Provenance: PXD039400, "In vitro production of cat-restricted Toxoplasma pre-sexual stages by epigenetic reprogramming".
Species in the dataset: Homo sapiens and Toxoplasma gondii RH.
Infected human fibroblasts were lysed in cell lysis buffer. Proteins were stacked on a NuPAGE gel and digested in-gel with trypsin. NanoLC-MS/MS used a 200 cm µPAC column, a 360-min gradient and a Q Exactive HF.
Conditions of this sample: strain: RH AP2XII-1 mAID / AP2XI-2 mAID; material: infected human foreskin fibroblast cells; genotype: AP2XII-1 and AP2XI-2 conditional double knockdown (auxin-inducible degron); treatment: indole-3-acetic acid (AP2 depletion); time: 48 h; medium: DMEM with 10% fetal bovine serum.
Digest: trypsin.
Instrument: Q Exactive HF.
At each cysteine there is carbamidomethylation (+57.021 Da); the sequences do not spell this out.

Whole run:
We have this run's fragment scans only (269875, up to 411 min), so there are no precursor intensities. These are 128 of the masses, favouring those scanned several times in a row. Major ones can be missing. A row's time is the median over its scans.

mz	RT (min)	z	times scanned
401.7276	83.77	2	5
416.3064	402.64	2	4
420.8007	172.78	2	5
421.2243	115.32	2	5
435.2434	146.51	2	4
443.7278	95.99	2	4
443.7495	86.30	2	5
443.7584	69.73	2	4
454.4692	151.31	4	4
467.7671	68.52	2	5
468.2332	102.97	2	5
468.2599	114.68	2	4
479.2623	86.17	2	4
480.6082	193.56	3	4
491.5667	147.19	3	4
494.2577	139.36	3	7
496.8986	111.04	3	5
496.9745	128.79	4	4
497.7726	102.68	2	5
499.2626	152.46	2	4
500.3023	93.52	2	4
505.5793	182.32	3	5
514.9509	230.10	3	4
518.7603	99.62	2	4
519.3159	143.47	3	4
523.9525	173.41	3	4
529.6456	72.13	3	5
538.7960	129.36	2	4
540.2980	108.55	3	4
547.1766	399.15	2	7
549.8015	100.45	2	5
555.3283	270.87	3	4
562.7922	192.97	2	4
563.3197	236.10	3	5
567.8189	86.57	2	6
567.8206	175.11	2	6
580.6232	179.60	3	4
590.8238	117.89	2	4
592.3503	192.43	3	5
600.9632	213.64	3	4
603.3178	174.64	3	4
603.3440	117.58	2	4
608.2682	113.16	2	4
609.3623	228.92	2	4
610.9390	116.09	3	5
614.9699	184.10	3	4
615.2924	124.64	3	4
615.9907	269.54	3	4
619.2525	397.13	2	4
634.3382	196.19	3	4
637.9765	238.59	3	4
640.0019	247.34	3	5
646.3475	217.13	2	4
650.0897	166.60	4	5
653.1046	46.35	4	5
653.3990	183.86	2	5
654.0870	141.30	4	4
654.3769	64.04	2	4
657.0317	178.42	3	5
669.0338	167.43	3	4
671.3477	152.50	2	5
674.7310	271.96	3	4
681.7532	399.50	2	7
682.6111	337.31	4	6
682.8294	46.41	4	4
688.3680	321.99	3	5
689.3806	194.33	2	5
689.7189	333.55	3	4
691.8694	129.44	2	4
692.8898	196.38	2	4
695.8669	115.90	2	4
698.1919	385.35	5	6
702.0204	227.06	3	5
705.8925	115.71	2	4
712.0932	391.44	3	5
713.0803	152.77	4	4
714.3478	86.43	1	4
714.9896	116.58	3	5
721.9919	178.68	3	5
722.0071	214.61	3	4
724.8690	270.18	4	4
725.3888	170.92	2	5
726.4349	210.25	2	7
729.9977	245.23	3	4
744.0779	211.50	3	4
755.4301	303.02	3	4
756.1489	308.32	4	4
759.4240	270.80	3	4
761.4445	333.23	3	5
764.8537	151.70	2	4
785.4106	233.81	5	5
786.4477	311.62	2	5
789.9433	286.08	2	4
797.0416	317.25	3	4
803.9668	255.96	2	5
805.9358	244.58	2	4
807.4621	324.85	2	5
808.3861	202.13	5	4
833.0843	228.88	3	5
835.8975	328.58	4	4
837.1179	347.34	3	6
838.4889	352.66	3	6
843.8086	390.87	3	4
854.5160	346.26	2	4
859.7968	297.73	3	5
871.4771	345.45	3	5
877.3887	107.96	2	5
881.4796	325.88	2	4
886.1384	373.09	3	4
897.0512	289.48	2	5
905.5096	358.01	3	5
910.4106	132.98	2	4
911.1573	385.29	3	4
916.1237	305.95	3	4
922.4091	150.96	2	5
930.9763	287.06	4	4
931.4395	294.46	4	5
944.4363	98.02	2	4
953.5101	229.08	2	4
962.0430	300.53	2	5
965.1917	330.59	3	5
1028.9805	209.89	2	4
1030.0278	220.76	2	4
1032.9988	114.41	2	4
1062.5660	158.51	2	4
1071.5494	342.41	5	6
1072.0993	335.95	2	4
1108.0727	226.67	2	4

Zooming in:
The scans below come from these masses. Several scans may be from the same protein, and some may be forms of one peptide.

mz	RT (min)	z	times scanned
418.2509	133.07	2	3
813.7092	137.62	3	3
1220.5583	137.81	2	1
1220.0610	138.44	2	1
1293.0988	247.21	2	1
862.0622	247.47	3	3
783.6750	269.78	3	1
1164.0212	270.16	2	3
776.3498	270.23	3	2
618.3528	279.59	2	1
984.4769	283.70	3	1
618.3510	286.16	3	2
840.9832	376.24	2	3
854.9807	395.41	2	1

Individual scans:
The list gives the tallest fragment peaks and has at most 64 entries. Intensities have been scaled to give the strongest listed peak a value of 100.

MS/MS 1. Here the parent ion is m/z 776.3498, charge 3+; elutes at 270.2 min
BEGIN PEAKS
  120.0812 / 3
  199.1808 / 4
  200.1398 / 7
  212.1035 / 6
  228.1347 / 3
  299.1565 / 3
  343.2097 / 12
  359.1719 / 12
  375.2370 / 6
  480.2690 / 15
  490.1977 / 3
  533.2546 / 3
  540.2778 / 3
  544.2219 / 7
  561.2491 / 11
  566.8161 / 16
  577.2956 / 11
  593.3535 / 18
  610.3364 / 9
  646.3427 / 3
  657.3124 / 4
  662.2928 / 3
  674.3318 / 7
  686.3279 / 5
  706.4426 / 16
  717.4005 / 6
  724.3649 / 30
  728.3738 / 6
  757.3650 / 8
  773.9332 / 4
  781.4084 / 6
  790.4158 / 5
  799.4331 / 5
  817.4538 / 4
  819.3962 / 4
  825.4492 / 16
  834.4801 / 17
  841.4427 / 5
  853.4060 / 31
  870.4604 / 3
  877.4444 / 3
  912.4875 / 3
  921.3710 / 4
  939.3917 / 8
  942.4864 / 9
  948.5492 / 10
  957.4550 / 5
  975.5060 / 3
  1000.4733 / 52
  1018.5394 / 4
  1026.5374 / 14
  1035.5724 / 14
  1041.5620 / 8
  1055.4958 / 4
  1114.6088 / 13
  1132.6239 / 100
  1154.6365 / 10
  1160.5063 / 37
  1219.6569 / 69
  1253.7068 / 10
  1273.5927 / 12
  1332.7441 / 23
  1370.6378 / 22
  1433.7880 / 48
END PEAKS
Peptide call: DAGTFSGSFSPLCFEFSDSLR (confidence 0.90)
Ions assigned: y3 (375.2370) | y5 (577.2956) | y6 (724.3649) | y7 (853.4060) | y8 (1000.4733) | y9 (1160.5063) | y10 (1273.5927) | y11 (1370.6378) | b10-H2O (939.3917) | F immonium (120.0812)

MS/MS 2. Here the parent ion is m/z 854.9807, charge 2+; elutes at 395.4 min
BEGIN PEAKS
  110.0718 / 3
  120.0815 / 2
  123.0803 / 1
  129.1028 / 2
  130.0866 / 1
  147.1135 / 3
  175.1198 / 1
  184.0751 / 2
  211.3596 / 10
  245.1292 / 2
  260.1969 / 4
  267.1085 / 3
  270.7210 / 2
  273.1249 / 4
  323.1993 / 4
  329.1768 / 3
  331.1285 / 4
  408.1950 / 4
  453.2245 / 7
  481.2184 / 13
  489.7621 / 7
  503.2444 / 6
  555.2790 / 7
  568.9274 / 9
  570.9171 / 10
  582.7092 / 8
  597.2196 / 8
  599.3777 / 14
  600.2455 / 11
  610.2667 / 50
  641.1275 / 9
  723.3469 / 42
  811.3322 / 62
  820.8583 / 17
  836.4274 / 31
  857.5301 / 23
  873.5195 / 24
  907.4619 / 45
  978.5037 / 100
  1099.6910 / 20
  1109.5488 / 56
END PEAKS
Peptide call: [+27.9949]-FPAHELIAAMVAAVLK (confidence 0.80); none of these (confidence 0.20)
Ions assigned: y1 (147.1135) | y2 (260.1969) | y9 (873.5195) | y11 (1099.6910) | b2 (273.1249) | b4 (481.2184) | b5 (610.2667) | b6 (723.3469) | b7 (836.4274) | b8 (907.4619) | b9 (978.5037) | b9++ (489.7621) | b10 (1109.5488) | b10++ (555.2790) | y1-H2O (129.1028) | y1-NH3 (130.0866) | a2 (245.1292) | a4 (453.2245) | HE internal (267.1085) | H immonium (110.0718) | F immonium (120.0815)

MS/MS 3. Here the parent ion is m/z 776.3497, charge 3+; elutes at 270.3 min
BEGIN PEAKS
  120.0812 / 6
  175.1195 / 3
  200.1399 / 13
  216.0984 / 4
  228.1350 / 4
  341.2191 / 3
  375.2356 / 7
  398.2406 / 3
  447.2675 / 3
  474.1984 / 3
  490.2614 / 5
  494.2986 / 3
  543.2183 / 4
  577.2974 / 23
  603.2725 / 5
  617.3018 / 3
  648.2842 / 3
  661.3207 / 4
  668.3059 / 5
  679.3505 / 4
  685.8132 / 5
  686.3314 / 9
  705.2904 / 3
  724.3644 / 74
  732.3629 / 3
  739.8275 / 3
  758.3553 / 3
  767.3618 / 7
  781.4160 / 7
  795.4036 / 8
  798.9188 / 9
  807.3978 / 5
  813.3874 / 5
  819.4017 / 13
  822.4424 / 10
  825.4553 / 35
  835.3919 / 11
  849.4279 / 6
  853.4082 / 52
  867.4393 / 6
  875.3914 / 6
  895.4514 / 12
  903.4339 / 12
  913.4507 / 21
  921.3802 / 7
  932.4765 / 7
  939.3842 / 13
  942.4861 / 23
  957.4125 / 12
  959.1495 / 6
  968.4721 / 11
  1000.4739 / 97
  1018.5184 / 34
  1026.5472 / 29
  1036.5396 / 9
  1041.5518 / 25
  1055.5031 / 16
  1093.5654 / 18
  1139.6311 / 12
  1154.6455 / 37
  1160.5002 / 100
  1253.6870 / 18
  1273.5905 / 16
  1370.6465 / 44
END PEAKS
The same precursor as scan 1 and at about the same time. Shared peaks include that scan's y3, y5, y6, y7, y8, y9, y10 and y11.
Peptide call: DAGTFSGSFSPLCFEFSDSLR (confidence 0.99)
Ions assigned: y1 (175.1195) | y3 (375.2356) | y4 (490.2614) | y5 (577.2974) | y6 (724.3644) | y7 (853.4082) | y8 (1000.4739) | y9 (1160.5002) | y10 (1273.5905) | y11 (1370.6465) | y7-H2O (835.3919) | b5-H2O (474.1984) | b8-H2O (705.2904) | b10-H2O (939.3842) | a3 (216.0984) | F immonium (120.0812)

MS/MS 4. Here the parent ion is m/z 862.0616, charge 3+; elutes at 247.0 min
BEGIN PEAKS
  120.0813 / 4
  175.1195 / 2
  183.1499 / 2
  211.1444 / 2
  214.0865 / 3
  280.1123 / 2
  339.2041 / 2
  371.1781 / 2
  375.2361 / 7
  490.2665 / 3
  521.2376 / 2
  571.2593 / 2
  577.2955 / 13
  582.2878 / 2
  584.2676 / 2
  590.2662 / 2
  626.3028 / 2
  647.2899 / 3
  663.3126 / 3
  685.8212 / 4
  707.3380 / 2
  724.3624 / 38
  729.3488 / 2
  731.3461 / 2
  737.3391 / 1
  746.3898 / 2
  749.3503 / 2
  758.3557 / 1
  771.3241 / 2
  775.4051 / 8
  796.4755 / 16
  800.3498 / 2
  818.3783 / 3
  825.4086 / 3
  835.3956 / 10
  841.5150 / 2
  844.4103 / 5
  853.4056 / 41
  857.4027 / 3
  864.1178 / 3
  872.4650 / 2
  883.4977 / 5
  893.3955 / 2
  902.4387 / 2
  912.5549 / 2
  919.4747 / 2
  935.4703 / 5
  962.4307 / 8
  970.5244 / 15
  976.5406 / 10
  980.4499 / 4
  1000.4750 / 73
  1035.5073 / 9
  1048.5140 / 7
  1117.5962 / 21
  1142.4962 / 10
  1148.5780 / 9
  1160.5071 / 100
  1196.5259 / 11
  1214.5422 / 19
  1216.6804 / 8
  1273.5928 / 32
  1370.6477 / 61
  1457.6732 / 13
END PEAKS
Relative to scan 1, the neutral mass is about 257.14 Da heavier. Recurring here: scan 1's y3, y5, y6, y7, y8, y9, y10 and y11.
Peptide call: EKDAGTFSGSFSPLCFEFSDSLR (confidence 0.99)
Ions assigned: y1 (175.1195) | y3 (375.2361) | y4 (490.2665) | y5 (577.2955) | y6 (724.3624) | y7 (853.4056) | y8 (1000.4750) | y9 (1160.5071) | y10 (1273.5928) | y11 (1370.6477) | y11++ (685.8212) | y12 (1457.6732) | y12++ (729.3488) | b7 (749.3503) | b9 (893.3955) | b10 (980.4499) | b12 (1214.5422) | y6-NH3 (707.3380) | y7-H2O (835.3956) | y9-H2O (1142.4962) | b6-H2O (584.2676) | b7-H2O (731.3461) | b8-H2O (818.3783) | b10-H2O (962.4307) | b12-H2O (1196.5259) | b13-H2O++ (647.2899) | PL-CO internal (183.1499) | PL internal (211.1444) | PLC internal (371.1781) | F immonium (120.0813)

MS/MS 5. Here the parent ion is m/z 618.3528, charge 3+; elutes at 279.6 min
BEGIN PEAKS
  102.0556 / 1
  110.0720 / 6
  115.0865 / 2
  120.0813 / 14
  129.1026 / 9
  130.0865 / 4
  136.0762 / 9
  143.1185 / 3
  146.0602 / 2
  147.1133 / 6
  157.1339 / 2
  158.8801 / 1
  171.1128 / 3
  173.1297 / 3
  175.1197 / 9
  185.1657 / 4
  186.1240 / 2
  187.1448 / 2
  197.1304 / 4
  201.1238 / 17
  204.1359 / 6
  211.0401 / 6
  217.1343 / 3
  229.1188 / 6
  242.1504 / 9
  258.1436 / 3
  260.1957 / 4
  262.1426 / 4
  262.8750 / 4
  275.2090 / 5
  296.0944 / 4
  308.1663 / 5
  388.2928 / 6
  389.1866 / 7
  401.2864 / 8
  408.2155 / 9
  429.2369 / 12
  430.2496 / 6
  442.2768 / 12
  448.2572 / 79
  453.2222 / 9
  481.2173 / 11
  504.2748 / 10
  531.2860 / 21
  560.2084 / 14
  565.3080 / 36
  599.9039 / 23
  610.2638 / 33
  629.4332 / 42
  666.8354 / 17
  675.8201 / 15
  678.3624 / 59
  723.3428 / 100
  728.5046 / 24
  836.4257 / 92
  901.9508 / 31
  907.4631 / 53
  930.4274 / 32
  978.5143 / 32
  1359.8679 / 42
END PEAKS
Peptide call: [+27.9949]-FPAHELIAAM[+15.9949]VAAVLKK (confidence 0.80); none of these (confidence 0.20)
Ions assigned: y1 (147.1133) | y2 (275.2090) | y3 (388.2928) | y6 (629.4332) | y7 (728.5046) | b4 (481.2173) | b5 (610.2638) | b6 (723.3428) | b7 (836.4257) | b8 (907.4631) | b9 (978.5143) | y1-H2O (129.1026) | y1-NH3 (130.0865) | a4 (453.2222) | VA-CO internal (143.1185) | VA internal (171.1128) | VAA internal (242.1504) | AAM[+15.9949]V internal (389.1866) | E immonium (102.0556) | H immonium (110.0720) | F immonium (120.0813)

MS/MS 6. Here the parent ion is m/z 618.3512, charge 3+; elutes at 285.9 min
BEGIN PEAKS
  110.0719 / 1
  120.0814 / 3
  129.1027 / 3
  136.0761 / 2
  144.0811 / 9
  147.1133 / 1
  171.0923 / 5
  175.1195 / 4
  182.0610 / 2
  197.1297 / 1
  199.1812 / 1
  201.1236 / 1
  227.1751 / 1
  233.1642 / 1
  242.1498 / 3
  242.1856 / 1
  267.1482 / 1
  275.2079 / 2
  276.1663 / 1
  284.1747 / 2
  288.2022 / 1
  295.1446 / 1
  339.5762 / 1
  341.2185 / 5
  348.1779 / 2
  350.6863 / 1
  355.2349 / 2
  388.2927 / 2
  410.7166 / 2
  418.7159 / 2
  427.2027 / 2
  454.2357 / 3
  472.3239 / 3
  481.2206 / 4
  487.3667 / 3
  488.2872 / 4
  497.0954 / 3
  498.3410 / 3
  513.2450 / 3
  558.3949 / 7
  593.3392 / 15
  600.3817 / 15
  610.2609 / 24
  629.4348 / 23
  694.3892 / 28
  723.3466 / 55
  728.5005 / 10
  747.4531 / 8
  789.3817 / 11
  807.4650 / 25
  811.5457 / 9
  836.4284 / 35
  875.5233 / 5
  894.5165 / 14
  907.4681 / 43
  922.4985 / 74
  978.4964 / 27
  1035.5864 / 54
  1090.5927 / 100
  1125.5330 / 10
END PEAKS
Peptide call: [+27.9949]-FPAHELIAAM[+15.9949]VAAVLKK (confidence 0.85); none of these (confidence 0.15)
Ions assigned: y1 (147.1133) | y2 (275.2079) | y3 (388.2927) | y4 (487.3667) | y5 (558.3949) | y6 (629.4348) | y7 (728.5005) | y8 (875.5233) | b4 (481.2206) | b5 (610.2609) | b6 (723.3466) | b7 (836.4284) | b7++ (418.7159) | b8 (907.4681) | b8++ (454.2357) | b9 (978.4964) | b10 (1125.5330) | y1-H2O (129.1027) | VAA internal (242.1498) | VAAV internal (341.2185) | AAVL internal (355.2349) | H immonium (110.0719) | F immonium (120.0814)

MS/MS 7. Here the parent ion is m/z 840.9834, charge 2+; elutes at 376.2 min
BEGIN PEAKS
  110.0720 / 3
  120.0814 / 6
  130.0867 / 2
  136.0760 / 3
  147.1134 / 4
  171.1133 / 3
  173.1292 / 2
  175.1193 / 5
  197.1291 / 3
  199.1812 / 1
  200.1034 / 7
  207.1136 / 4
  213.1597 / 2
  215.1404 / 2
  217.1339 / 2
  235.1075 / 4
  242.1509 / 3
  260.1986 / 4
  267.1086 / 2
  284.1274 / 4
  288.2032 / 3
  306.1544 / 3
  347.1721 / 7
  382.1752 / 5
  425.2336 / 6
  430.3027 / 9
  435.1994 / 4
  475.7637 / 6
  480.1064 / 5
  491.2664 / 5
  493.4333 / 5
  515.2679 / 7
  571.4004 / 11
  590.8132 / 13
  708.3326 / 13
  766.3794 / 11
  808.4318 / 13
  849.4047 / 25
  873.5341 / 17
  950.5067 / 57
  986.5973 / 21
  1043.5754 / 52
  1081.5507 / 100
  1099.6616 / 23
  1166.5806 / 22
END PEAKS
Peptide call: FPAHELIAAMVAAVLK (confidence 0.98)
Ions assigned: y1 (147.1134) | y2 (260.1986) | y4 (430.3027) | y9 (873.5341) | y10 (986.5973) | b7 (808.4318) | b9 (950.5067) | b9++ (475.7637) | b10 (1081.5507) | b11++ (590.8132) | y1-NH3 (130.0867) | a2 (217.1339) | VA internal (171.1133) | VL internal (213.1597) | VAA internal (242.1509) | HE internal (267.1086) | PAH internal (306.1544) | PAHE internal (435.1994) | H immonium (110.0720) | F immonium (120.0814)

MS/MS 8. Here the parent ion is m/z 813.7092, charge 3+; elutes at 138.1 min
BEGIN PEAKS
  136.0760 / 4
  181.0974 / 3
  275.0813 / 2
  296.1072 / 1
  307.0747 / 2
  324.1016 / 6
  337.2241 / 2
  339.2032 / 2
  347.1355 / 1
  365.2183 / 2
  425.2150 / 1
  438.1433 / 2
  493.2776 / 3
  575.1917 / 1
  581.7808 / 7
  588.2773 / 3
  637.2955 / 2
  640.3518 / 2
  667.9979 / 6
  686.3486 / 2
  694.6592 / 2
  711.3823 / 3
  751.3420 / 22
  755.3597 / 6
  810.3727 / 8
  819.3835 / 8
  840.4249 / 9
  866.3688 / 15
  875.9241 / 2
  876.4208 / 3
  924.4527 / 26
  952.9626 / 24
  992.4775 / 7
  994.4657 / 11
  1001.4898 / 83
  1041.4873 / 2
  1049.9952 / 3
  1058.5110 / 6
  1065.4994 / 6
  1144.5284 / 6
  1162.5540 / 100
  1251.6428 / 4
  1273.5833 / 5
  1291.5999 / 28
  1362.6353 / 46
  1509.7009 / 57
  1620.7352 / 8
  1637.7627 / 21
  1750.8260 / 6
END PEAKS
Peptide call: YCNPGPLQFAEPAKDYYYSR (confidence 0.99)
Ions assigned: y3 (425.2150) | y4 (588.2773) | y5 (751.3420) | y6 (866.3688) | y7 (994.4657) | y8 (1065.4994) | y9 (1162.5540) | y9++ (581.7808) | y10 (1291.5999) | y11 (1362.6353) | y12 (1509.7009) | y12++ (755.3597) | y13 (1637.7627) | y13++ (819.3835) | y14++ (875.9241) | y15++ (924.4527) | y16++ (952.9626) | y17++ (1001.4898) | y17+++ (667.9979) | y18++ (1058.5110) | b2 (324.1016) | b3 (438.1433) | y10-H2O (1273.5833) | y10-H2O++ (637.2955) | y13-NH3 (1620.7352) | y13-H2O++ (810.3727) | y17-H2O++ (992.4775) | y18-NH3++ (1049.9952) | b5-NH3 (575.1917) | a2 (296.1072) | CN internal (275.0813) | PLQ internal (339.2032) | PGPL internal (365.2183) | PGPLQ internal (493.2776) | PLQFAE internal (686.3486) | Y immonium (136.0760) | y14++ iso1 (876.4208)

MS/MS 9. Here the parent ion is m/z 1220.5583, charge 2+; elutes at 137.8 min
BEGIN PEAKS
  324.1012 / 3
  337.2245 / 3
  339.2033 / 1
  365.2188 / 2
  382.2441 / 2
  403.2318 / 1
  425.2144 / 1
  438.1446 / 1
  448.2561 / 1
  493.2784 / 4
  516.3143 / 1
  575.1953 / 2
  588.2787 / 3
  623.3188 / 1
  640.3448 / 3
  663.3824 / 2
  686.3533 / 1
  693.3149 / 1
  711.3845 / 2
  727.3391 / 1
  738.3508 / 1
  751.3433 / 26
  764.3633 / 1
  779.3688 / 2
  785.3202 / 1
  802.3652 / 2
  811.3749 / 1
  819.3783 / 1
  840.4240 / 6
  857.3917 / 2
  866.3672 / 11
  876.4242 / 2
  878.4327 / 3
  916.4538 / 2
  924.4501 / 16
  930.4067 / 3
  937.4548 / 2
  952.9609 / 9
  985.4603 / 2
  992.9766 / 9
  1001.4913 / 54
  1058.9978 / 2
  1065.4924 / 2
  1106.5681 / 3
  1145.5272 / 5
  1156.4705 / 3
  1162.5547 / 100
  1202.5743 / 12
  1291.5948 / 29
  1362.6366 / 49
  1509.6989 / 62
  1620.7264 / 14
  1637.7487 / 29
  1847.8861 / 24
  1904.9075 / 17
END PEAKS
Peptide call: YCNPGPLQFAEPAKDYYYSR picked at isotope +1 (confidence 0.99)
Ions assigned: y3 (425.2144) | y4 (588.2787) | y5 (751.3433) | y6 (866.3672) | y8 (1065.4924) | y9 (1162.5547) | y10 (1291.5948) | y11 (1362.6366) | y12 (1509.6989) | y13 (1637.7487) | y13++ (819.3783) | y15 (1847.8861) | y15++ (924.4501) | y16 (1904.9075) | y16++ (952.9609) | y17++ (1001.4913) | b2 (324.1012) | b3 (438.1446) | b7 (802.3652) | b8 (930.4067) | y9-NH3 (1145.5272) | y13-NH3 (1620.7264) | y17-NH3++ (992.9766) | b5-NH3 (575.1953) | b7-NH3 (785.3202) | PLQ internal (339.2033) | PGPL internal (365.2188) | PGPLQ internal (493.2784) | PGPLQF internal (640.3448) | PLQFAE internal (686.3533)

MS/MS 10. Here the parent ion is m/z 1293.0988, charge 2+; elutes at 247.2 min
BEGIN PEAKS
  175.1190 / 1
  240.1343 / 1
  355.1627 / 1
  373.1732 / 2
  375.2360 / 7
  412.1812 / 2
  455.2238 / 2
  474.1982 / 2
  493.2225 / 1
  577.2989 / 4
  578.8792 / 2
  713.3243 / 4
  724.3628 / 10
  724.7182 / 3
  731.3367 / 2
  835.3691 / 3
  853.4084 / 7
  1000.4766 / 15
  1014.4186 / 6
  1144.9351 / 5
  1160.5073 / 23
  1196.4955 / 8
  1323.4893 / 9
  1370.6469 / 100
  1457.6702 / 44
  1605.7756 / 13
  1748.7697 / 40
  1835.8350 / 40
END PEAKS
Peptide call: EKDAGTFSGSFSPLCFEFSDSLR picked at isotope +1 (confidence 0.99)
Ions assigned: y1 (175.1190) | y3 (375.2360) | y5 (577.2989) | y6 (724.3628) | y7 (853.4084) | y8 (1000.4766) | y9 (1160.5073) | y11 (1370.6469) | y12 (1457.6702) | y16 (1835.8350) | b3 (373.1732) | b2-H2O (240.1343) | b3-H2O (355.1627) | b7-H2O (731.3367)

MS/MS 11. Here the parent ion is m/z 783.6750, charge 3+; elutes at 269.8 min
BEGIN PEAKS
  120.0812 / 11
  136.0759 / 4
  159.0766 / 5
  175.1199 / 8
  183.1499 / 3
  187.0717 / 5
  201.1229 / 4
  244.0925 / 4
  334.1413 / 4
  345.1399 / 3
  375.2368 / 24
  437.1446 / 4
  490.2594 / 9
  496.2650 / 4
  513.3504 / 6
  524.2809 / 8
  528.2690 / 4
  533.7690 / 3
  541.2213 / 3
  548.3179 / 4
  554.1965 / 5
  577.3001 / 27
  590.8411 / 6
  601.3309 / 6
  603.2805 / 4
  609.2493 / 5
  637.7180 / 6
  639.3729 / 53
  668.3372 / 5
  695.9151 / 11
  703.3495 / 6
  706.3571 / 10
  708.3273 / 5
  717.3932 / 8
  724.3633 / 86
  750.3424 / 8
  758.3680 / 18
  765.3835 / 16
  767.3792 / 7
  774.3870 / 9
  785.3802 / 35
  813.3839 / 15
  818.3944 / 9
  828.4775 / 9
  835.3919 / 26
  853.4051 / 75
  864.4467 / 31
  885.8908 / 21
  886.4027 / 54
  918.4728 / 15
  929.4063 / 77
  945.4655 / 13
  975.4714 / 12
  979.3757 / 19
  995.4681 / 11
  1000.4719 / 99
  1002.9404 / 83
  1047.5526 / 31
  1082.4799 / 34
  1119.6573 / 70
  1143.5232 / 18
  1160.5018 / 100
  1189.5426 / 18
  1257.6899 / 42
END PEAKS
Peptide call: no peptide assigned

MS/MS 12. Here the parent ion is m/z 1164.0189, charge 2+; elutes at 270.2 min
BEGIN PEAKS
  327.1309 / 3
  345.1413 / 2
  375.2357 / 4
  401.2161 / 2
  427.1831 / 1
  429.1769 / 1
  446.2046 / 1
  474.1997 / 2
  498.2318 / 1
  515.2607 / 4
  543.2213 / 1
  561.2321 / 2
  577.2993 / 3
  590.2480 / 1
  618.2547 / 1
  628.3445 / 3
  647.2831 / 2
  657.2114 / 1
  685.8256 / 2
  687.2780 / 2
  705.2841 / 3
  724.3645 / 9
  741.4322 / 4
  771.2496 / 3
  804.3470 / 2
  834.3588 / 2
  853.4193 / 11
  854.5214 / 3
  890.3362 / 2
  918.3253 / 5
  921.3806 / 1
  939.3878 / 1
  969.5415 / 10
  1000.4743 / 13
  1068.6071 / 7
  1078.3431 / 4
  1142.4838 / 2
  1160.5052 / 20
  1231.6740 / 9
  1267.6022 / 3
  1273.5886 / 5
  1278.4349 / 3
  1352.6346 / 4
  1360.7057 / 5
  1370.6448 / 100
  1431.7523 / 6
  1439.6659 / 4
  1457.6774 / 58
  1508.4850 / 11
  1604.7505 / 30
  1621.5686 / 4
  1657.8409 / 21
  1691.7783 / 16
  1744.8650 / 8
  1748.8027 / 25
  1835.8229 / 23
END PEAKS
Same neutral mass as scan 3, in a different charge state and at about the same time. Recurring here: scan 3's y3, y5, y6, y8, y9, y10 and y11.
Peptide call: DAGTFSGSFSPLCFEFSDSLR (confidence 0.99)
Ions assigned: y3 (375.2357) | y5 (577.2993) | y6 (724.3645) | y8 (1000.4743) | y9 (1160.5052) | y10 (1273.5886) | y11 (1370.6448) | y11++ (685.8256) | y12 (1457.6774) | y13 (1604.7505) | y14 (1691.7783) | y15 (1748.8027) | y16 (1835.8229) | b4 (345.1413) | y9-H2O (1142.4838) | y11-H2O (1352.6346) | y12-H2O (1439.6659) | b4-H2O (327.1309) | b5-H2O (474.1997) | b6-H2O (561.2321) | b7-H2O (618.2547) | b8-H2O (705.2841) | b10-H2O (939.3878) | PLCFE internal (647.2831)

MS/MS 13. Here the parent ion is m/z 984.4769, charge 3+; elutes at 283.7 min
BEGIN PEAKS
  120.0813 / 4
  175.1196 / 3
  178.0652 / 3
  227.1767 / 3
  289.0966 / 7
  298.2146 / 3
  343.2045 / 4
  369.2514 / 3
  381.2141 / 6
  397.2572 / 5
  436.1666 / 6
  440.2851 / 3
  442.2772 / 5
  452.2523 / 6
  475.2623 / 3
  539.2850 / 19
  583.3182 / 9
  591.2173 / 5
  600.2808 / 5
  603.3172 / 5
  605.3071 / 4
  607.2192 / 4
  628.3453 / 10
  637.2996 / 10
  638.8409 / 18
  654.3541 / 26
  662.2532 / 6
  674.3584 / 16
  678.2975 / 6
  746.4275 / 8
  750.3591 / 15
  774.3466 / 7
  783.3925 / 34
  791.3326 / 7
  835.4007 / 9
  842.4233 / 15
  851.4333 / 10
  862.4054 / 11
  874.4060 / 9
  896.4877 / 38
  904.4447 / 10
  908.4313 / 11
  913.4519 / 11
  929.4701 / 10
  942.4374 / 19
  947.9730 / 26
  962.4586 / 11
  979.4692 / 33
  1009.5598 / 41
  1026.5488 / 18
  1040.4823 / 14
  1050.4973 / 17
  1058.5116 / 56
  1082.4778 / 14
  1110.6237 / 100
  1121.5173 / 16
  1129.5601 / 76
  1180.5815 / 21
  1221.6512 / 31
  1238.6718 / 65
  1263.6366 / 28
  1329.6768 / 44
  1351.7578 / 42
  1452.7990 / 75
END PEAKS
Peptide call: no reliable match

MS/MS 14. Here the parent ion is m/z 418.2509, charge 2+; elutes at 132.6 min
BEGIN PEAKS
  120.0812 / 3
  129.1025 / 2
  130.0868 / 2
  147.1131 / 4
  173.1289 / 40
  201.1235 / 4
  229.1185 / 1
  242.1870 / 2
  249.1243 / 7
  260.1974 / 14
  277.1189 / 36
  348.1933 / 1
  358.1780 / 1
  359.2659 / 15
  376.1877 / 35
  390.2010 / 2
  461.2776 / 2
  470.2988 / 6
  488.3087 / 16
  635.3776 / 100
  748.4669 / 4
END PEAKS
Peptide call: SLFEVLK (confidence 0.99)
Ions assigned: y1 (147.1131) | y2 (260.1974) | y3 (359.2659) | y4 (488.3087) | y5 (635.3776) | y6 (748.4669) | b2 (201.1235) | b3 (348.1933) | y1-H2O (129.1025) | y1-NH3 (130.0868) | y2-H2O (242.1870) | y4-H2O (470.2988) | a2 (173.1289) | EV internal (229.1185) | FE-CO internal (249.1243) | FE internal (277.1189) | FEV-H2O internal (358.1780) | FEV internal (376.1877) | LFE internal (390.2010) | F immonium (120.0812)

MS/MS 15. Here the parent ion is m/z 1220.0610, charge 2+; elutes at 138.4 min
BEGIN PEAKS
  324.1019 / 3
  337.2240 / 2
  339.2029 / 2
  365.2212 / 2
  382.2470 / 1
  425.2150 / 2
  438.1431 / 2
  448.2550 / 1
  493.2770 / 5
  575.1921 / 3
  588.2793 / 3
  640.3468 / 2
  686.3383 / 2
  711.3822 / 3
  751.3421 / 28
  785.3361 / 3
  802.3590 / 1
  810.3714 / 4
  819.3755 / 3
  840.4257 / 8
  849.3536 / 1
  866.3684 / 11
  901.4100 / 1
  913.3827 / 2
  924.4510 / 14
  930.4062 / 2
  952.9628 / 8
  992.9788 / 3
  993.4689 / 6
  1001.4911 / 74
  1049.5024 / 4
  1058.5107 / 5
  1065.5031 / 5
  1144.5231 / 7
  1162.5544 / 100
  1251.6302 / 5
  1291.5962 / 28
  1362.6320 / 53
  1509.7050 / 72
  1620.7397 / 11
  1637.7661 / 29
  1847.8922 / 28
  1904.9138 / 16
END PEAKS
The same neutral mass as scan 8, at another charge and at about the same time. Recurring here: scan 8's y11, y12, y13, y13++, y15++, y16++, y17++ and y18++.
Peptide call: YCNPGPLQFAEPAKDYYYSR (confidence 0.99)
Ions assigned: y3 (425.2150) | y4 (588.2793) | y5 (751.3421) | y6 (866.3684) | y8 (1065.5031) | y9 (1162.5544) | y10 (1291.5962) | y11 (1362.6320) | y12 (1509.7050) | y13 (1637.7661) | y13++ (819.3755) | y15 (1847.8922) | y15++ (924.4510) | y16 (1904.9138) | y16++ (952.9628) | y17++ (1001.4911) | y18++ (1058.5107) | b2 (324.1019) | b3 (438.1431) | b7 (802.3590) | b8 (930.4062) | y13-NH3 (1620.7397) | y13-H2O++ (810.3714) | y17-NH3++ (992.9788) | y18-H2O++ (1049.5024) | b5-NH3 (575.1921) | b7-NH3 (785.3361) | b8-NH3 (913.3827) | PLQ internal (339.2029) | PGPL internal (365.2212) | PGPLQ internal (493.2770) | PGPLQF internal (640.3468)

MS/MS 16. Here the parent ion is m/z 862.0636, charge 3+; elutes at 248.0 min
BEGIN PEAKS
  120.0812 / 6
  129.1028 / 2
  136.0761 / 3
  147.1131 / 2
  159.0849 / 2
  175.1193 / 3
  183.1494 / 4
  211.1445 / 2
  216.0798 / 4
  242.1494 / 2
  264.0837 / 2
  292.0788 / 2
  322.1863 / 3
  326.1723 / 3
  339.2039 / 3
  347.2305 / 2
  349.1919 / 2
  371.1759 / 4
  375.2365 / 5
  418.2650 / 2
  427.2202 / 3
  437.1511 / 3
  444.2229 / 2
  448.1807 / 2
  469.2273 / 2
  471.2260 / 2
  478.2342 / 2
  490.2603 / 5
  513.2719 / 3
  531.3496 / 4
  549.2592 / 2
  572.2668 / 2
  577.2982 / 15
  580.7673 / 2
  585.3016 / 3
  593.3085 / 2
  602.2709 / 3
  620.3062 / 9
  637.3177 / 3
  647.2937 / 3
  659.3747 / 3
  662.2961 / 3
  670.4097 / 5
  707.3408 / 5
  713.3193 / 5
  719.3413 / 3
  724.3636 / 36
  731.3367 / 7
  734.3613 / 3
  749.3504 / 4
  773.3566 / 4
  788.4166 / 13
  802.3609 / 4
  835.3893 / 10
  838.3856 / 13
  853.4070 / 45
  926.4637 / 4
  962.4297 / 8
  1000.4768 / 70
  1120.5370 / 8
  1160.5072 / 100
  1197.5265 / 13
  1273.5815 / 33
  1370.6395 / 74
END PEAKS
Same precursor as scan 4. Shared peaks include that scan's y4, y5, y6, y7, y8, y9, y10 and y11.
Peptide call: EKDAGTFSGSFSPLCFEFSDSLR (confidence 0.99)
Ions assigned: y1 (175.1193) | y3 (375.2365) | y4 (490.2603) | y5 (577.2982) | y6 (724.3636) | y7 (853.4070) | y8 (1000.4768) | y9 (1160.5072) | y10 (1273.5815) | y11 (1370.6395) | b6 (602.2709) | b7 (749.3504) | y6-NH3 (707.3408) | y7-H2O (835.3893) | b7-H2O (731.3367) | b10-H2O (962.4297) | b12-NH3 (1197.5265) | b13-H2O++ (647.2937) | PL-CO internal (183.1494) | PL internal (211.1445) | PLC internal (371.1759) | CFE internal (437.1511) | F immonium (120.0812)

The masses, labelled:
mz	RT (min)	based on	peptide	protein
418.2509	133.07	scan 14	SLFEVLK	Pyrophosphate--fructose 6-phosphate 1-phosphotransferase (B9Q857)
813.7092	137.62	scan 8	YCNPGPLQFAEPAKDYYYSR	Pyrophosphate--fructose 6-phosphate 1-phosphotransferase (B9Q857)
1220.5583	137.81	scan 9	YCNPGPLQFAEPAKDYYYSR picked at isotope +1	Pyrophosphate--fructose 6-phosphate 1-phosphotransferase (B9Q857)
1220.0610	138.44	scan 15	YCNPGPLQFAEPAKDYYYSR	Pyrophosphate--fructose 6-phosphate 1-phosphotransferase (B9Q857)
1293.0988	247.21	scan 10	EKDAGTFSGSFSPLCFEFSDSLR picked at isotope +1	Pyrophosphate--fructose 6-phosphate 1-phosphotransferase (B9Q857)
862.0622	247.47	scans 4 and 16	EKDAGTFSGSFSPLCFEFSDSLR	Pyrophosphate--fructose 6-phosphate 1-phosphotransferase (B9Q857)
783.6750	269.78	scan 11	not assigned	-
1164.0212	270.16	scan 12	DAGTFSGSFSPLCFEFSDSLR	Pyrophosphate--fructose 6-phosphate 1-phosphotransferase (B9Q857)
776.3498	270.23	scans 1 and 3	DAGTFSGSFSPLCFEFSDSLR	Pyrophosphate--fructose 6-phosphate 1-phosphotransferase (B9Q857)
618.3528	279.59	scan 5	[+27.9949]-FPAHELIAAM[+15.9949]VAAVLKK (uncertain)	Pyrophosphate--fructose 6-phosphate 1-phosphotransferase (B9Q857), if the peptide is right
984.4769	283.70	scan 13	not assigned	-
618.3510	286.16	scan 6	[+27.9949]-FPAHELIAAM[+15.9949]VAAVLKK	Pyrophosphate--fructose 6-phosphate 1-phosphotransferase (B9Q857)
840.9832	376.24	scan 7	FPAHELIAAMVAAVLK	Pyrophosphate--fructose 6-phosphate 1-phosphotransferase (B9Q857)
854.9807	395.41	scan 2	[+27.9949]-FPAHELIAAMVAAVLK (uncertain)	Pyrophosphate--fructose 6-phosphate 1-phosphotransferase (B9Q857), if the peptide is right

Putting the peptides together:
- Scans 1, 3, 4, 6, 7, 8, 9, 10, 12, 14, 15 and 16: 6 peptides of Pyrophosphate--fructose 6-phosphate 1-phosphotransferase (BN1205_067980, B9Q857, Toxoplasma gondii). These scans cover residues 1026-1065 and 1183-1209 of its 1225 residues. Scans 2 and 5 may belong here too.